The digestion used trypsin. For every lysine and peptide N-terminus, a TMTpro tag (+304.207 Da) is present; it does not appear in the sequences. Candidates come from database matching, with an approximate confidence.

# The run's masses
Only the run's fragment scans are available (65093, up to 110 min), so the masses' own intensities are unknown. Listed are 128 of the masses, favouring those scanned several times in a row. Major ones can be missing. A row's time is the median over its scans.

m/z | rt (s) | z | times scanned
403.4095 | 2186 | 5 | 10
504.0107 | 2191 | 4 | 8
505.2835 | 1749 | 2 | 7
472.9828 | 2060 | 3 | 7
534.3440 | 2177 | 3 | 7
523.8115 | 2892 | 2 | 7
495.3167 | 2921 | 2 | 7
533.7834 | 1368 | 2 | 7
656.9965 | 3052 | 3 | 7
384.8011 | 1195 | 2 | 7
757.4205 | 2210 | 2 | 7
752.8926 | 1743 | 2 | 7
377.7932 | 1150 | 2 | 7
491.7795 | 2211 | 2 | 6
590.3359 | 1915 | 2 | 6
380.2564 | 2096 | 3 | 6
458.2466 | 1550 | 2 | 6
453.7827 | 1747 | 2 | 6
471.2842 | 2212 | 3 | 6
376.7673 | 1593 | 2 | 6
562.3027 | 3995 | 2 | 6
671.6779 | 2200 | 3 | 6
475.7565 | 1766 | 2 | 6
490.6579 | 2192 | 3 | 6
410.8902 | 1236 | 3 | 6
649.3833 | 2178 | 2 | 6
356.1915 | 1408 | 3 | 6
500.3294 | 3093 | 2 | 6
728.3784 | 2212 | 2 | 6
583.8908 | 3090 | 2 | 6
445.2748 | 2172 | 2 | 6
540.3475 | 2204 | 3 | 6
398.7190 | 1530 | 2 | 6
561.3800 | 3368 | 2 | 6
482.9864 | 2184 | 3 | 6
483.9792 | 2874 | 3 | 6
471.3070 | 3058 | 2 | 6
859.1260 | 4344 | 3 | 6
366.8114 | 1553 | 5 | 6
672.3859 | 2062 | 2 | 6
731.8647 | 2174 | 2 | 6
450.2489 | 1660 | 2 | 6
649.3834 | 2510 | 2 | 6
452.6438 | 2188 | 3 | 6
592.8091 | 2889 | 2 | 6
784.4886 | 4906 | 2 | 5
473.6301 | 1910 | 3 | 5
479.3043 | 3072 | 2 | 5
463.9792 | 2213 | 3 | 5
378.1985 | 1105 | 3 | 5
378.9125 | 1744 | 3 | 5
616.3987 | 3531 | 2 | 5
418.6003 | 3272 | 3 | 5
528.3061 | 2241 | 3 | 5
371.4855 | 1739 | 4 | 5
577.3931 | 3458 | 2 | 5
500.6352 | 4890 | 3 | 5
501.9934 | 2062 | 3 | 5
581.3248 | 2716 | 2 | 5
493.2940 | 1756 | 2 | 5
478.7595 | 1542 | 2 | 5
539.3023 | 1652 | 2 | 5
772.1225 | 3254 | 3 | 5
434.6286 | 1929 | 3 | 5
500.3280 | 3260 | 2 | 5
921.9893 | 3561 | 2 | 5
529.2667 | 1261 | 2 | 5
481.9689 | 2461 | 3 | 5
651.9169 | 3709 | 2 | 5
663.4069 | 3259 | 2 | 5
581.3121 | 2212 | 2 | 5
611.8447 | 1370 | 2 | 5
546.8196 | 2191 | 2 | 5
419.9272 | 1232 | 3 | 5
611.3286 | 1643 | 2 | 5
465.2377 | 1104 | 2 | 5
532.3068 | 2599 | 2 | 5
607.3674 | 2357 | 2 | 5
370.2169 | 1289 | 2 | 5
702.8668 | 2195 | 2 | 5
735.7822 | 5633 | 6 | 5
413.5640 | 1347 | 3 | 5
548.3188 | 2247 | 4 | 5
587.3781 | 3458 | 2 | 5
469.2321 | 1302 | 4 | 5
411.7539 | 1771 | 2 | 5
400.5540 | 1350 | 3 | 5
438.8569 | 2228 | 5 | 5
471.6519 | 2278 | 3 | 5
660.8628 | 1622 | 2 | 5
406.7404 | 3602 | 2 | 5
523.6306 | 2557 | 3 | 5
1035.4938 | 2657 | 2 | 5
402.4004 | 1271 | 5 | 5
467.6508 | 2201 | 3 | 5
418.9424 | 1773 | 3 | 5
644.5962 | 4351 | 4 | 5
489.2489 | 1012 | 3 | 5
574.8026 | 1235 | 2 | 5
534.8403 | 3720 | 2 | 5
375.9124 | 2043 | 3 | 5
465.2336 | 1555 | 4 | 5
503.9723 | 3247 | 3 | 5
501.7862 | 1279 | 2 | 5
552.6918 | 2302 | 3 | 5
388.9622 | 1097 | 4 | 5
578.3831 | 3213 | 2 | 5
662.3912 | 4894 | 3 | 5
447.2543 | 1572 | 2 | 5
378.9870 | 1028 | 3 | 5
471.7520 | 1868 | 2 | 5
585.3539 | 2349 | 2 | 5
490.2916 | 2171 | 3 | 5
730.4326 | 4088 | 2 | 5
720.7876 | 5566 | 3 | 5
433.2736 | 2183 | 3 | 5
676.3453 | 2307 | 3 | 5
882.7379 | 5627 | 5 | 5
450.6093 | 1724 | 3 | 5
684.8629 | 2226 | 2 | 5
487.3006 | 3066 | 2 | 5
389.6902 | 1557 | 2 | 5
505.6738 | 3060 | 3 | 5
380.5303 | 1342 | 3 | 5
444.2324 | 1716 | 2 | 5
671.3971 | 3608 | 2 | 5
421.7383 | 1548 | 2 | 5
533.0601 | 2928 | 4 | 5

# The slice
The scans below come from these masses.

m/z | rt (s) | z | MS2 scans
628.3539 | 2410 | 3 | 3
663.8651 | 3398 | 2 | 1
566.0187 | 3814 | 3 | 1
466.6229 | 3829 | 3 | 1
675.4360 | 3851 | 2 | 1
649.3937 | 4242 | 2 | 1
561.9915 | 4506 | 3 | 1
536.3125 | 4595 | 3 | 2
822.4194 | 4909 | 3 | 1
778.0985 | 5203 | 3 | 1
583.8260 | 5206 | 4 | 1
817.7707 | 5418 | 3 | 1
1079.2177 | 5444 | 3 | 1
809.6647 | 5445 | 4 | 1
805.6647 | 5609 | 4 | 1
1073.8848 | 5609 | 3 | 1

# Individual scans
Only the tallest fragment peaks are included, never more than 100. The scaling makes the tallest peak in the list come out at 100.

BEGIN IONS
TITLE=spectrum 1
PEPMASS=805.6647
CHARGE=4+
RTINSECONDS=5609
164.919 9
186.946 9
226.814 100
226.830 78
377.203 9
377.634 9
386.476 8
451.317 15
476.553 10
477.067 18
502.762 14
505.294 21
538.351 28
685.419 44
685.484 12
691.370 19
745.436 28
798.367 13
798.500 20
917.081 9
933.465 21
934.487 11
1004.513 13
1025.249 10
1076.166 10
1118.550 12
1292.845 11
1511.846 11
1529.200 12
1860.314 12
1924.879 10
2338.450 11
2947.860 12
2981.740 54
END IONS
Match: EAWNQANQSGAMGDLTALQMIFSK (fairly confident)
Fragment assignments: 451.317 is y1, 538.351 is y2, 685.419 is y3, 798.500 is y4, 505.294 is b2, 691.370 is b3, 933.465 is b5, 1004.513 is b6, 1118.550 is b7

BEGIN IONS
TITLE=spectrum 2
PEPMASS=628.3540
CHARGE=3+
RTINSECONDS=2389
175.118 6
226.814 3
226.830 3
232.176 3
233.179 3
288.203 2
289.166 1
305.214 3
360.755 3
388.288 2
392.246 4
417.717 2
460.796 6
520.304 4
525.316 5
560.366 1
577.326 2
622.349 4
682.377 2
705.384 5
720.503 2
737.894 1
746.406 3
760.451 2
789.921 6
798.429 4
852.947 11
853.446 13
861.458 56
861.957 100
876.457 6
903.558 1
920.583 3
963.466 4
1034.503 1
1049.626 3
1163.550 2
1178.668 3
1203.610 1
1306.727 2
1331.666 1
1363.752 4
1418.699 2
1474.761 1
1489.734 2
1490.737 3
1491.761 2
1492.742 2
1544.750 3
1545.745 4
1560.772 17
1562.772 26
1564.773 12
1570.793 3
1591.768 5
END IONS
Match: SQGQEEAEKLR (confident)
Fragment assignments: 175.118 is y1, 288.203 is y2, 720.503 is y3, 360.755 is y3++, 920.583 is y5, 460.796 is y5++, 1049.626 is y6, 525.316 is y6++, 1178.668 is y7, 1306.727 is y8, 1363.752 is y9, 682.377 is y9++, 746.406 is y10++, 392.246 is b1, 520.304 is b2, 577.326 is b3, 705.384 is b4, 963.466 is b6, 1034.503 is b7, 1163.550 is b8, 798.429 is b9++, 903.558 is y5-NH3, 737.894 is y10-NH3++, 789.921 is b9-NH3++, 622.349 is precursor-H2O+++, 305.214 is intact tag

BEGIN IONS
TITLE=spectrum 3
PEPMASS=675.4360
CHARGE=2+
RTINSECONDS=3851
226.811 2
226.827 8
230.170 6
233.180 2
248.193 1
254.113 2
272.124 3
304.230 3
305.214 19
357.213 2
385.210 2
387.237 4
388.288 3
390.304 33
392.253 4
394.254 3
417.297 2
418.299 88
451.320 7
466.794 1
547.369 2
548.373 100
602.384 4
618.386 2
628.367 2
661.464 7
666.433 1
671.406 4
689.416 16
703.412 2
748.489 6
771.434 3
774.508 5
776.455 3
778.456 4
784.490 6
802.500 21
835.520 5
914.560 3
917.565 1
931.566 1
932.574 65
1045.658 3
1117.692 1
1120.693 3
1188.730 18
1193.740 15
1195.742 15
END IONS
Match: LPSSLPK (confident)
Fragment assignments: 451.320 is y1, 548.373 is y2, 661.464 is y3, 748.489 is y4, 835.520 is y5, 932.574 is y6, 466.794 is y6++, 418.299 is b1, 602.384 is b3, 689.416 is b4, 802.500 is b5, 914.560 is y6-H2O, 671.406 is b4-H2O, 784.490 is b5-H2O, 390.304 is a1, 774.508 is a5, 666.433 is precursor-H2O++, 254.113 is PSS-H2O internal, 272.124 is PSS internal, 385.210 is PSSL internal, 305.214 is intact tag

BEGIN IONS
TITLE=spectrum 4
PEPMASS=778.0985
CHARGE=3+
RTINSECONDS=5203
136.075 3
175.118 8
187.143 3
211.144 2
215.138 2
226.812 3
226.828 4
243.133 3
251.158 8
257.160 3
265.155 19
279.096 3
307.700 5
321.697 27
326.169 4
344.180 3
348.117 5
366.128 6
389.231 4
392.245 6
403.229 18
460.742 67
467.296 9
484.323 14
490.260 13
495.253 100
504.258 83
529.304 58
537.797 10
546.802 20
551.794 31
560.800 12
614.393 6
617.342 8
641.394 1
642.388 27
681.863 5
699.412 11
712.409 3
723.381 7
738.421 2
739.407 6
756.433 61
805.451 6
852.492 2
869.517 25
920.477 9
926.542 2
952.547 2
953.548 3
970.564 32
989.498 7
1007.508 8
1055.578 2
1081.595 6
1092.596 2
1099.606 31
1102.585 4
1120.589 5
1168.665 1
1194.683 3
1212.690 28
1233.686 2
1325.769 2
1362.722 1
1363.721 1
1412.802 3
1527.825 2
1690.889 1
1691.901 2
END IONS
Match: SHIYDSILETIGNTPIVR (confident)
Fragment assignments: 175.118 is y1, 484.323 is y4, 699.412 is y6, 756.433 is y7, 869.517 is y8, 970.564 is y9, 1099.606 is y10, 1212.690 is y11, 1325.769 is y12, 1412.802 is y13, 1527.825 is y14, 1690.889 is y15, 392.245 is b1, 529.304 is b2, 265.155 is b2++, 642.388 is b3, 321.697 is b3++, 805.451 is b4, 403.229 is b4++, 920.477 is b5, 460.742 is b5++, 1007.508 is b6, 504.258 is b6++, 1120.589 is b7, 560.800 is b7++, 1233.686 is b8, 617.342 is b8++, 1362.722 is b9, 681.863 is b9++, 257.160 is y2-NH3, 467.296 is y4-NH3, 738.421 is y7-H2O, 739.407 is y7-NH3, 852.492 is y8-NH3, 952.547 is y9-H2O, 1081.595 is y10-H2O, 1194.683 is y11-H2O, 989.498 is b6-H2O, 495.253 is b6-H2O++, 1102.585 is b7-H2O, 551.794 is b7-H2O++, 723.381 is b10-H2O++, 614.393 is a3, 1092.596 is a7, 187.143 is TI-CO internal, 211.144 is PI internal, 215.138 is TI internal, 243.133 is LE internal, 279.096 is YD internal, 326.169 is LET-H2O internal, 344.180 is LET internal, 348.117 is YDS-H2O internal, 366.128 is YDS internal, 136.075 is imm Y, 1363.721 is b9 isotope, 1691.901 is y15 isotope

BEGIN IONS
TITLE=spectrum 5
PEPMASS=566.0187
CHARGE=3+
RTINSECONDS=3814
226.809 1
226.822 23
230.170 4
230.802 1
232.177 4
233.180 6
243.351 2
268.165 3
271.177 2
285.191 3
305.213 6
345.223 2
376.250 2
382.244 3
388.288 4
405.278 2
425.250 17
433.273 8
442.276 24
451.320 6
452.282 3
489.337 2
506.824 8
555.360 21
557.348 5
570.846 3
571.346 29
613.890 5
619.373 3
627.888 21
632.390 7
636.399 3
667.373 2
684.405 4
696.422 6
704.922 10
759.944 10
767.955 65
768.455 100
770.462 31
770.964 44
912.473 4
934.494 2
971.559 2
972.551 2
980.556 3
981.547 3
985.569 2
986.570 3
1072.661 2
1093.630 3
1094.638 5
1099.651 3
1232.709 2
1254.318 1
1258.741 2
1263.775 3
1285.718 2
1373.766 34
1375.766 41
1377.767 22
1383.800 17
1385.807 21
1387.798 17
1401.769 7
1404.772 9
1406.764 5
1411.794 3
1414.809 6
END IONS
Match: QFKEIPGLR (confident)
Fragment assignments: 345.223 is y3, 442.276 is y4, 555.360 is y5, 684.405 is y6, 1263.775 is y8, 632.390 is y8++, 433.273 is b1, 506.824 is b3++, 571.346 is b4++, 627.888 is b5++, 704.922 is b7++, 271.177 is y2-NH3, 425.250 is y4-NH3, 667.373 is y6-NH3, 619.373 is b5-NH3++, 405.278 is a1, 268.165 is IPG internal, 305.213 is intact tag

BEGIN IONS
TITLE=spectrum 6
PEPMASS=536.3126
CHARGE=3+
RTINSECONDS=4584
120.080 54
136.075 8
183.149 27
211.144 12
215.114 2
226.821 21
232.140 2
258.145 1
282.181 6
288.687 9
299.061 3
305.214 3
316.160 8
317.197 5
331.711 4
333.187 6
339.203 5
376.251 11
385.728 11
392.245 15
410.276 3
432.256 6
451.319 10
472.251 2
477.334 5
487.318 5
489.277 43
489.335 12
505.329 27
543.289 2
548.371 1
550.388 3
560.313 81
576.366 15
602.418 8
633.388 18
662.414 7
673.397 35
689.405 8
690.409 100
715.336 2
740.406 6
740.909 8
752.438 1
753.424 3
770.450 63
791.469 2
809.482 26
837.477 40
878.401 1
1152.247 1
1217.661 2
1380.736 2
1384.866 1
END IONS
Match: SIAGGFPLAGVTGR (confident)
Fragment assignments: 232.140 is y2, 333.187 is y3, 432.256 is y4, 489.277 is y5, 560.313 is y6, 673.397 is y7, 770.450 is y8, 385.728 is y8++, 392.245 is b1, 505.329 is b2, 576.366 is b3, 633.388 is b4, 690.409 is b5, 837.477 is b6, 215.114 is y2-NH3, 316.160 is y3-NH3, 472.251 is y5-NH3, 543.289 is y6-NH3, 752.438 is y8-H2O, 753.424 is y8-NH3, 487.318 is b2-H2O, 477.334 is a2, 548.371 is a3, 662.414 is a5, 809.482 is a6, 183.149 is PL-CO internal, 211.144 is PL internal, 258.145 is GVT internal, 282.181 is PLA internal, 339.203 is PLAG internal, 120.080 is imm F, 305.214 is intact tag

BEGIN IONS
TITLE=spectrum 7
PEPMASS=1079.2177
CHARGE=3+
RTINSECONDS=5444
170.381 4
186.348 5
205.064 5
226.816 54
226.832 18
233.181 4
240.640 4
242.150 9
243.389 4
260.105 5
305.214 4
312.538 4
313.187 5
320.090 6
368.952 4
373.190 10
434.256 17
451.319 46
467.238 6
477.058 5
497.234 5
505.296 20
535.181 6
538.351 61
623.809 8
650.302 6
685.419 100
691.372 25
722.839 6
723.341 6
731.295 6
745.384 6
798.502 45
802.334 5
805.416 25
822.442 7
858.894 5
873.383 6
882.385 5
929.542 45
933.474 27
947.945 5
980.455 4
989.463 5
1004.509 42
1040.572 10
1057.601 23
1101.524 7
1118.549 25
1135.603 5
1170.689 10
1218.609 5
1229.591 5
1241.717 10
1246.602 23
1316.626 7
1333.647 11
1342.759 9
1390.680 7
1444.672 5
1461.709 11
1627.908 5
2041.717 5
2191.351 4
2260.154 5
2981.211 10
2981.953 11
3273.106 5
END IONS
Relative to scan 1, the neutral mass is about 16.00 Da heavier. Recurring here: scan 1's b3, b5, b6, b7, y1, y2, y3 and y4.
Match: EAWNQANQSGAM(+15.99)GDLTALQMIFSK (confident)
Fragment assignments: 451.319 is y1, 538.351 is y2, 685.419 is y3, 798.502 is y4, 929.542 is y5, 1057.601 is y6, 1170.689 is y7, 1241.717 is y8, 1342.759 is y9, 1627.908 is y12, 434.256 is b1, 505.296 is b2, 691.372 is b3, 805.416 is b4, 933.474 is b5, 1004.509 is b6, 1118.549 is b7, 1246.602 is b8, 1333.647 is b9, 1461.709 is b11, 1040.572 is y6-NH3, 1101.524 is b7-NH3, 1229.591 is b8-NH3, 1316.626 is b9-NH3, 1444.672 is b11-NH3, 1218.609 is a8, 205.064 is M(+15.99)G internal, 242.150 is LQ internal, 260.105 is QM internal, 313.187 is ALQ internal, 320.090 is M(+15.99)GD internal, 373.190 is LQM internal, 305.214 is intact tag

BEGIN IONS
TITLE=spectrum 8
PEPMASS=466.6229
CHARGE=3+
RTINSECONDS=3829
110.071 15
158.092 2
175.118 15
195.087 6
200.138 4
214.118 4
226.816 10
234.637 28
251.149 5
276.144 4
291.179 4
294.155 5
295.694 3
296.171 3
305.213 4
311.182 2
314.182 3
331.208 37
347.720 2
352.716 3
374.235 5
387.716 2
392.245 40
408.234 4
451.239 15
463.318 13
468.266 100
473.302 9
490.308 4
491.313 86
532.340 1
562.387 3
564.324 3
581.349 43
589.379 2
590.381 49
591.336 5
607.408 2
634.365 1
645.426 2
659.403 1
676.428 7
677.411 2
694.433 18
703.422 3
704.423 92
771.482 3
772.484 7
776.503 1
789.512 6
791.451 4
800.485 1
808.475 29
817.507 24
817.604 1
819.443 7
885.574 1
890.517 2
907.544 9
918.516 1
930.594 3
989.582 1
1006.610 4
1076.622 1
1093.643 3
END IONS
Match: SVVNLIHGVR (confident)
Fragment assignments: 175.118 is y1, 331.208 is y3, 468.266 is y4, 234.637 is y4++, 581.349 is y5, 291.179 is y5++, 694.433 is y6, 347.720 is y6++, 808.475 is y7, 907.544 is y8, 1006.610 is y9, 392.245 is b1, 491.313 is b2, 590.381 is b3, 704.423 is b4, 817.507 is b5, 930.594 is b6, 158.092 is y1-NH3, 314.182 is y3-NH3, 451.239 is y4-NH3, 564.324 is y5-NH3, 677.411 is y6-NH3, 791.451 is y7-NH3, 890.517 is y8-NH3, 989.582 is y9-NH3, 473.302 is b2-H2O, 800.485 is b5-NH3, 463.318 is a2, 562.387 is a3, 676.428 is a4, 789.512 is a5, 195.087 is HG internal, 214.118 is VN internal, 251.149 is IH internal, 294.155 is HGV internal, 110.071 is imm H, 305.213 is intact tag

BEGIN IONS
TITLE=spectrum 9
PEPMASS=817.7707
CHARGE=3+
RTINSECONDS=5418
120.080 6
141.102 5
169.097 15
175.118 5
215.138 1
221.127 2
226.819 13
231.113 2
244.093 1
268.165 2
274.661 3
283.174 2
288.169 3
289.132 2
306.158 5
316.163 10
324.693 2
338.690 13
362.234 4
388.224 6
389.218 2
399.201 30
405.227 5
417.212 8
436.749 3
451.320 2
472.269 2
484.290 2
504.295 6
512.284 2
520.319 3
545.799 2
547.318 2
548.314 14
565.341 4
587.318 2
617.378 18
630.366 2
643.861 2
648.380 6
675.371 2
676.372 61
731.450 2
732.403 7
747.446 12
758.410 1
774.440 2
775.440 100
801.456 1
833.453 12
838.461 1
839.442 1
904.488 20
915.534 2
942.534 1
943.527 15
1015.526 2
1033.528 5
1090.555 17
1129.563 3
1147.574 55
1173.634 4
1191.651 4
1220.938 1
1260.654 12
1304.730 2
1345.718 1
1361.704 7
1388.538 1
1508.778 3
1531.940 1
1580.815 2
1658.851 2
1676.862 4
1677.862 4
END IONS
Match: GWQVPAFTLGGEATDIVVMR (confident)
Fragment assignments: 175.118 is y1, 306.158 is y2, 405.227 is y3, 504.295 is y4, 617.378 is y5, 732.403 is y6, 833.453 is y7, 904.488 is y8, 1033.528 is y9, 1090.555 is y10, 1147.574 is y11, 1260.654 is y12, 1361.704 is y13, 1508.778 is y14, 1676.862 is y16, 362.234 is b1, 548.314 is b2, 676.372 is b3, 775.440 is b4, 943.527 is b6, 1191.651 is b8, 1304.730 is b9, 289.132 is y2-NH3, 1015.526 is y9-H2O, 1129.563 is y11-H2O, 1658.851 is y16-H2O, 758.410 is b4-NH3, 1173.634 is b8-H2O, 520.319 is a2, 648.380 is a3, 747.446 is a4, 915.534 is a6, 141.102 is PA-CO internal, 169.097 is PA internal, 215.138 is TL internal, 231.113 is VM internal, 244.093 is GGE internal, 268.165 is VPA internal, 316.163 is PAF internal, 417.212 is PAFT internal, 587.318 is PAFTLG internal, 120.080 is imm F, 1677.862 is y16 isotope

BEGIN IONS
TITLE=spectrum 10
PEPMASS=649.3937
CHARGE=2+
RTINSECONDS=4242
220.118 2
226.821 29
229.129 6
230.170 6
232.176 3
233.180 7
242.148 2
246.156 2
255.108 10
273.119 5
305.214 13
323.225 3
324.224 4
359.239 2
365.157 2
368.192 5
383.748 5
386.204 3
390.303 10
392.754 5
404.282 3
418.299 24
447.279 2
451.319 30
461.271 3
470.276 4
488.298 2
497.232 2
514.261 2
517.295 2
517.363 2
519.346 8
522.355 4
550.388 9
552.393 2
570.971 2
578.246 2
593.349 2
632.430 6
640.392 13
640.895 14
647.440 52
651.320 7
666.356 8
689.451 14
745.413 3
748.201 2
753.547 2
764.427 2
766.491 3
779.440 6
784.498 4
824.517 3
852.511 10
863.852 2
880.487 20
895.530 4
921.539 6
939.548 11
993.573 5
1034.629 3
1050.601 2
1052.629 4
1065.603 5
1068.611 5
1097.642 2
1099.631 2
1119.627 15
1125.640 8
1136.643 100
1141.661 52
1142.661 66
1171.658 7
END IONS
Match: ITLGYSLAR (confident)
Fragment assignments: 246.156 is y2, 359.239 is y3, 666.356 is y6, 779.440 is y7, 880.487 is y8, 418.299 is b1, 519.346 is b2, 632.430 is b3, 689.451 is b4, 852.511 is b5, 939.548 is b6, 1052.629 is b7, 229.129 is y2-NH3, 921.539 is b6-H2O, 1034.629 is b7-H2O, 390.303 is a1, 824.517 is a5, 640.392 is precursor-H2O++, 305.214 is intact tag, 640.895 is precursor-H2O++ isotope

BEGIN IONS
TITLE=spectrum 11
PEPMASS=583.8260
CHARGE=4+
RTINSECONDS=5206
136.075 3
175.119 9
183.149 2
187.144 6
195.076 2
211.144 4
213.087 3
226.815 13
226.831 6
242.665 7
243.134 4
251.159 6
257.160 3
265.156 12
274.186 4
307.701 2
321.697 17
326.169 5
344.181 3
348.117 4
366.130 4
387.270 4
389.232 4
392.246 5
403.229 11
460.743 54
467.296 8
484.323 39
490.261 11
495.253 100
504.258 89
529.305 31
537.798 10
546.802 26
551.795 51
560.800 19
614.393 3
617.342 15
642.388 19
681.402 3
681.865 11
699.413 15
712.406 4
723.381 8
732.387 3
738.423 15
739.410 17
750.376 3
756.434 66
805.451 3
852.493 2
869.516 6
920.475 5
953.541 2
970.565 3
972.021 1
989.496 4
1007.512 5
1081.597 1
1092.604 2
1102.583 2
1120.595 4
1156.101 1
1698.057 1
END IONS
The same neutral mass as scan 4, at another charge and at about the same time. The peaks in common include scan 4's b8++, b9++, y1, y4, y6, y7, y8 and y9.
Match: SHIYDSILETIGNTPIVR (confident)
Fragment assignments: 175.119 is y1, 274.186 is y2, 387.270 is y3, 484.323 is y4, 242.665 is y4++, 699.413 is y6, 756.434 is y7, 869.516 is y8, 970.565 is y9, 392.246 is b1, 529.305 is b2, 265.156 is b2++, 642.388 is b3, 321.697 is b3++, 805.451 is b4, 403.229 is b4++, 920.475 is b5, 460.743 is b5++, 1007.512 is b6, 504.258 is b6++, 1120.595 is b7, 560.800 is b7++, 617.342 is b8++, 681.865 is b9++, 732.387 is b10++, 257.160 is y2-NH3, 467.296 is y4-NH3, 681.402 is y6-H2O, 738.423 is y7-H2O, 739.410 is y7-NH3, 852.493 is y8-NH3, 953.541 is y9-NH3, 1081.597 is y10-H2O, 989.496 is b6-H2O, 495.253 is b6-H2O++, 1102.583 is b7-H2O, 551.795 is b7-H2O++, 723.381 is b10-H2O++, 614.393 is a3, 1092.604 is a7, 183.149 is PI-CO internal, 211.144 is PI internal, 243.134 is LE internal, 326.169 is LET-H2O internal, 344.181 is LET internal, 348.117 is YDS-H2O internal, 366.130 is YDS internal, 136.075 is imm Y

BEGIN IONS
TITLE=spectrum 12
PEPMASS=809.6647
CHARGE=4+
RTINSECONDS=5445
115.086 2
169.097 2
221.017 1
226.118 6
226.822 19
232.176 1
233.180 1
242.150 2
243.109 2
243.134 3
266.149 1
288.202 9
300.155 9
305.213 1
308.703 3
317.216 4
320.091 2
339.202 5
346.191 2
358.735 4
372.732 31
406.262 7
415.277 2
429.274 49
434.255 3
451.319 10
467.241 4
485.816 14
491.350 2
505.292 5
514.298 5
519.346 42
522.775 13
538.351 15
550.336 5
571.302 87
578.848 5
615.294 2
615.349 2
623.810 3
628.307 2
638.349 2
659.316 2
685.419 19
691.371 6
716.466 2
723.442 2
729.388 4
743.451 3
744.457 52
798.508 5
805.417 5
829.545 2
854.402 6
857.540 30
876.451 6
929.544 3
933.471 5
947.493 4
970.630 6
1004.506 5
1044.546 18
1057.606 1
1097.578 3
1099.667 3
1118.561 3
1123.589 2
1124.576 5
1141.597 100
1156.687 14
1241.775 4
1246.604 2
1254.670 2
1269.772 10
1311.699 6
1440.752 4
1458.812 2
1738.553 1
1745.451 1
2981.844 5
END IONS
The same neutral mass as scan 7, at another charge and at about the same time. Shared peaks include that scan's b7, b8, y1, y2, y3, y4, y5 and y6.
Match: EAWNQANQSGAM(+15.99)GDLTALQMIFSK (fairly confident)
Fragment assignments: 451.319 is y1, 538.351 is y2, 685.419 is y3, 798.508 is y4, 929.544 is y5, 1057.606 is y6, 434.255 is b1, 505.292 is b2, 691.371 is b3, 805.417 is b4, 933.471 is b5, 1004.506 is b6, 1118.561 is b7, 1246.604 is b8, 406.262 is a1, 305.213 is intact tag

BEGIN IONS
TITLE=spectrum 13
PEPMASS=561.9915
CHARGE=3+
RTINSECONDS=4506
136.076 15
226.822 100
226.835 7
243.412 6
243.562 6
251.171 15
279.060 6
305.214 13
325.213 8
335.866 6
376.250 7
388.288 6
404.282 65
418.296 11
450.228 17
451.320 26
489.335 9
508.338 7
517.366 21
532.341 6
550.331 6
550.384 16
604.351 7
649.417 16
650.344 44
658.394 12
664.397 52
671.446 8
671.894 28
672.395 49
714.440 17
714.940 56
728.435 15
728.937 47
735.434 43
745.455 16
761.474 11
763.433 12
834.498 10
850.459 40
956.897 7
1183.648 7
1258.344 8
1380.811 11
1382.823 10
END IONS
Match: VPYAVSISLSTSR (confident)
Fragment assignments: 450.228 is y4, 650.344 is y6, 763.433 is y7, 850.459 is y8, 404.282 is b1, 664.397 is b3, 735.434 is b4, 834.498 is b5, 136.076 is imm Y, 305.214 is intact tag

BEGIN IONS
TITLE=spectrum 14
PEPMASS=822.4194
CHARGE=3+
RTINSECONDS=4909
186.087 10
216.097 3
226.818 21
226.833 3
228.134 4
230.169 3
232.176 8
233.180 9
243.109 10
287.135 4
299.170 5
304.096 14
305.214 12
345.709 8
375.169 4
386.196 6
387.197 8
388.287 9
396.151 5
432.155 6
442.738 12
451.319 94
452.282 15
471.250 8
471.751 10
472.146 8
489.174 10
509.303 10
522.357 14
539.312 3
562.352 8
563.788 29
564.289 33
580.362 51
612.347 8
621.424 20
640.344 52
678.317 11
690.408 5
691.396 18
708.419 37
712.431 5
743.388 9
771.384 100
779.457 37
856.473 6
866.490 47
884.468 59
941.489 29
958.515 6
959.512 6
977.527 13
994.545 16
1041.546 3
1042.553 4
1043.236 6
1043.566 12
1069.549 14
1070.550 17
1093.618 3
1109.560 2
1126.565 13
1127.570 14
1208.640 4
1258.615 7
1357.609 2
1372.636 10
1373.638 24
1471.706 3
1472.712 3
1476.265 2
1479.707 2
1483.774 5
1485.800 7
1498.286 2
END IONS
Match: FGMMLGQGMDVQSAQEK (confident)
Fragment assignments: 451.319 is y1, 580.362 is y2, 708.419 is y3, 779.457 is y4, 866.490 is y5, 994.545 is y6, 1093.618 is y7, 1208.640 is y8, 452.282 is b1, 509.303 is b2, 640.344 is b3, 771.384 is b4, 884.468 is b5, 941.489 is b6, 1069.549 is b7, 1126.565 is b8, 1372.636 is b10, 1471.706 is b11, 562.352 is y2-H2O, 690.408 is y3-H2O, 691.396 is y3-NH3, 345.709 is y3-H2O++, 977.527 is y6-NH3, 612.347 is a3, 743.388 is a4, 856.473 is a5, 1041.546 is a7, 186.087 is GQ internal, 216.097 is QS internal, 228.134 is VQ internal, 243.109 is GQG internal, 287.135 is QSA internal, 299.170 is LGQ internal, 304.096 is GMD internal, 432.155 is QGMD internal, 305.214 is intact tag, 1042.553 is a7 isotope, 1070.550 is b7 isotope, 1127.570 is b8 isotope, 1472.712 is b11 isotope

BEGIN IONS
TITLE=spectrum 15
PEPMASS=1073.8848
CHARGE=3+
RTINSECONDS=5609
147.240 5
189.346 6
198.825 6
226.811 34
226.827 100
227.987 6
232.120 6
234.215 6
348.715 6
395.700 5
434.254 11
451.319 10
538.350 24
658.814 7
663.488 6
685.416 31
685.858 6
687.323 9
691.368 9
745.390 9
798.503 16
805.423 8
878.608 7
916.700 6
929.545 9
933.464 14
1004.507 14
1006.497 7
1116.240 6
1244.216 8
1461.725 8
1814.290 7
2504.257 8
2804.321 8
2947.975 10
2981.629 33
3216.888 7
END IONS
The same neutral mass as scan 1, at another charge and at about the same time. Shared peaks include that scan's b3, b5, b6, y1, y2, y3 and y4.
Match: EAWNQANQSGAMGDLTALQMIFSK (fairly confident)
Fragment assignments: 451.319 is y1, 538.350 is y2, 685.416 is y3, 798.503 is y4, 929.545 is y5, 434.254 is b1, 691.368 is b3, 805.423 is b4, 933.464 is b5, 1004.507 is b6, 1461.725 is b11

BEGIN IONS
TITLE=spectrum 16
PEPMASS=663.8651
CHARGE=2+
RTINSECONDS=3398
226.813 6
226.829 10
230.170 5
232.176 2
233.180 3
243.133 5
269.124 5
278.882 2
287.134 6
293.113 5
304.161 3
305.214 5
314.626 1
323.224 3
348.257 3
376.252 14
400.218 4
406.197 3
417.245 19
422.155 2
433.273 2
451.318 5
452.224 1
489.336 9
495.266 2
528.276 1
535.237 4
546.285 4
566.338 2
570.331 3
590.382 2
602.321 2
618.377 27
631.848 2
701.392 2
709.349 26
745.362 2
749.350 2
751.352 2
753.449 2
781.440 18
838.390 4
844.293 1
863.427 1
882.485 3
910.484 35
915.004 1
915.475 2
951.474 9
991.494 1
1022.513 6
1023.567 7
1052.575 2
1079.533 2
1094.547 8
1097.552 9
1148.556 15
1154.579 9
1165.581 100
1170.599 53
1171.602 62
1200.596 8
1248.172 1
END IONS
Match: AIEYEIER (confident)
Fragment assignments: 304.161 is y2, 417.245 is y3, 546.285 is y4, 709.349 is y5, 838.390 is y6, 951.474 is y7, 376.252 is b1, 489.336 is b2, 618.377 is b3, 781.440 is b4, 910.484 is b5, 1023.567 is b6, 287.134 is y2-NH3, 400.218 is y3-NH3, 528.276 is y4-H2O, 348.257 is a1, 590.382 is a3, 753.449 is a4, 882.485 is a5, 406.197 is IEY internal, 422.155 is EYE internal, 535.237 is IEYE internal, 305.214 is intact tag

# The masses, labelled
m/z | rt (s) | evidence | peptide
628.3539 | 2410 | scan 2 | SQGQEEAEKLR
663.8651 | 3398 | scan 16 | AIEYEIER
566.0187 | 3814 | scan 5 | QFKEIPGLR
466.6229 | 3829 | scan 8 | SVVNLIHGVR
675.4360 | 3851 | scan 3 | LPSSLPK
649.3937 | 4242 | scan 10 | ITLGYSLAR
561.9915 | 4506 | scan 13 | VPYAVSISLSTSR
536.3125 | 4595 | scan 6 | SIAGGFPLAGVTGR
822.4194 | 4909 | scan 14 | FGMMLGQGMDVQSAQEK
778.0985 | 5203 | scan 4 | SHIYDSILETIGNTPIVR
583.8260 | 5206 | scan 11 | SHIYDSILETIGNTPIVR
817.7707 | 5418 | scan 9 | GWQVPAFTLGGEATDIVVMR
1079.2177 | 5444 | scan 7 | EAWNQANQSGAM(+15.99)GDLTALQMIFSK
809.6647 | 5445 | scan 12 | EAWNQANQSGAM(+15.99)GDLTALQMIFSK
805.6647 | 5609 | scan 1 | EAWNQANQSGAMGDLTALQMIFSK
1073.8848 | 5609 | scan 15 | EAWNQANQSGAMGDLTALQMIFSK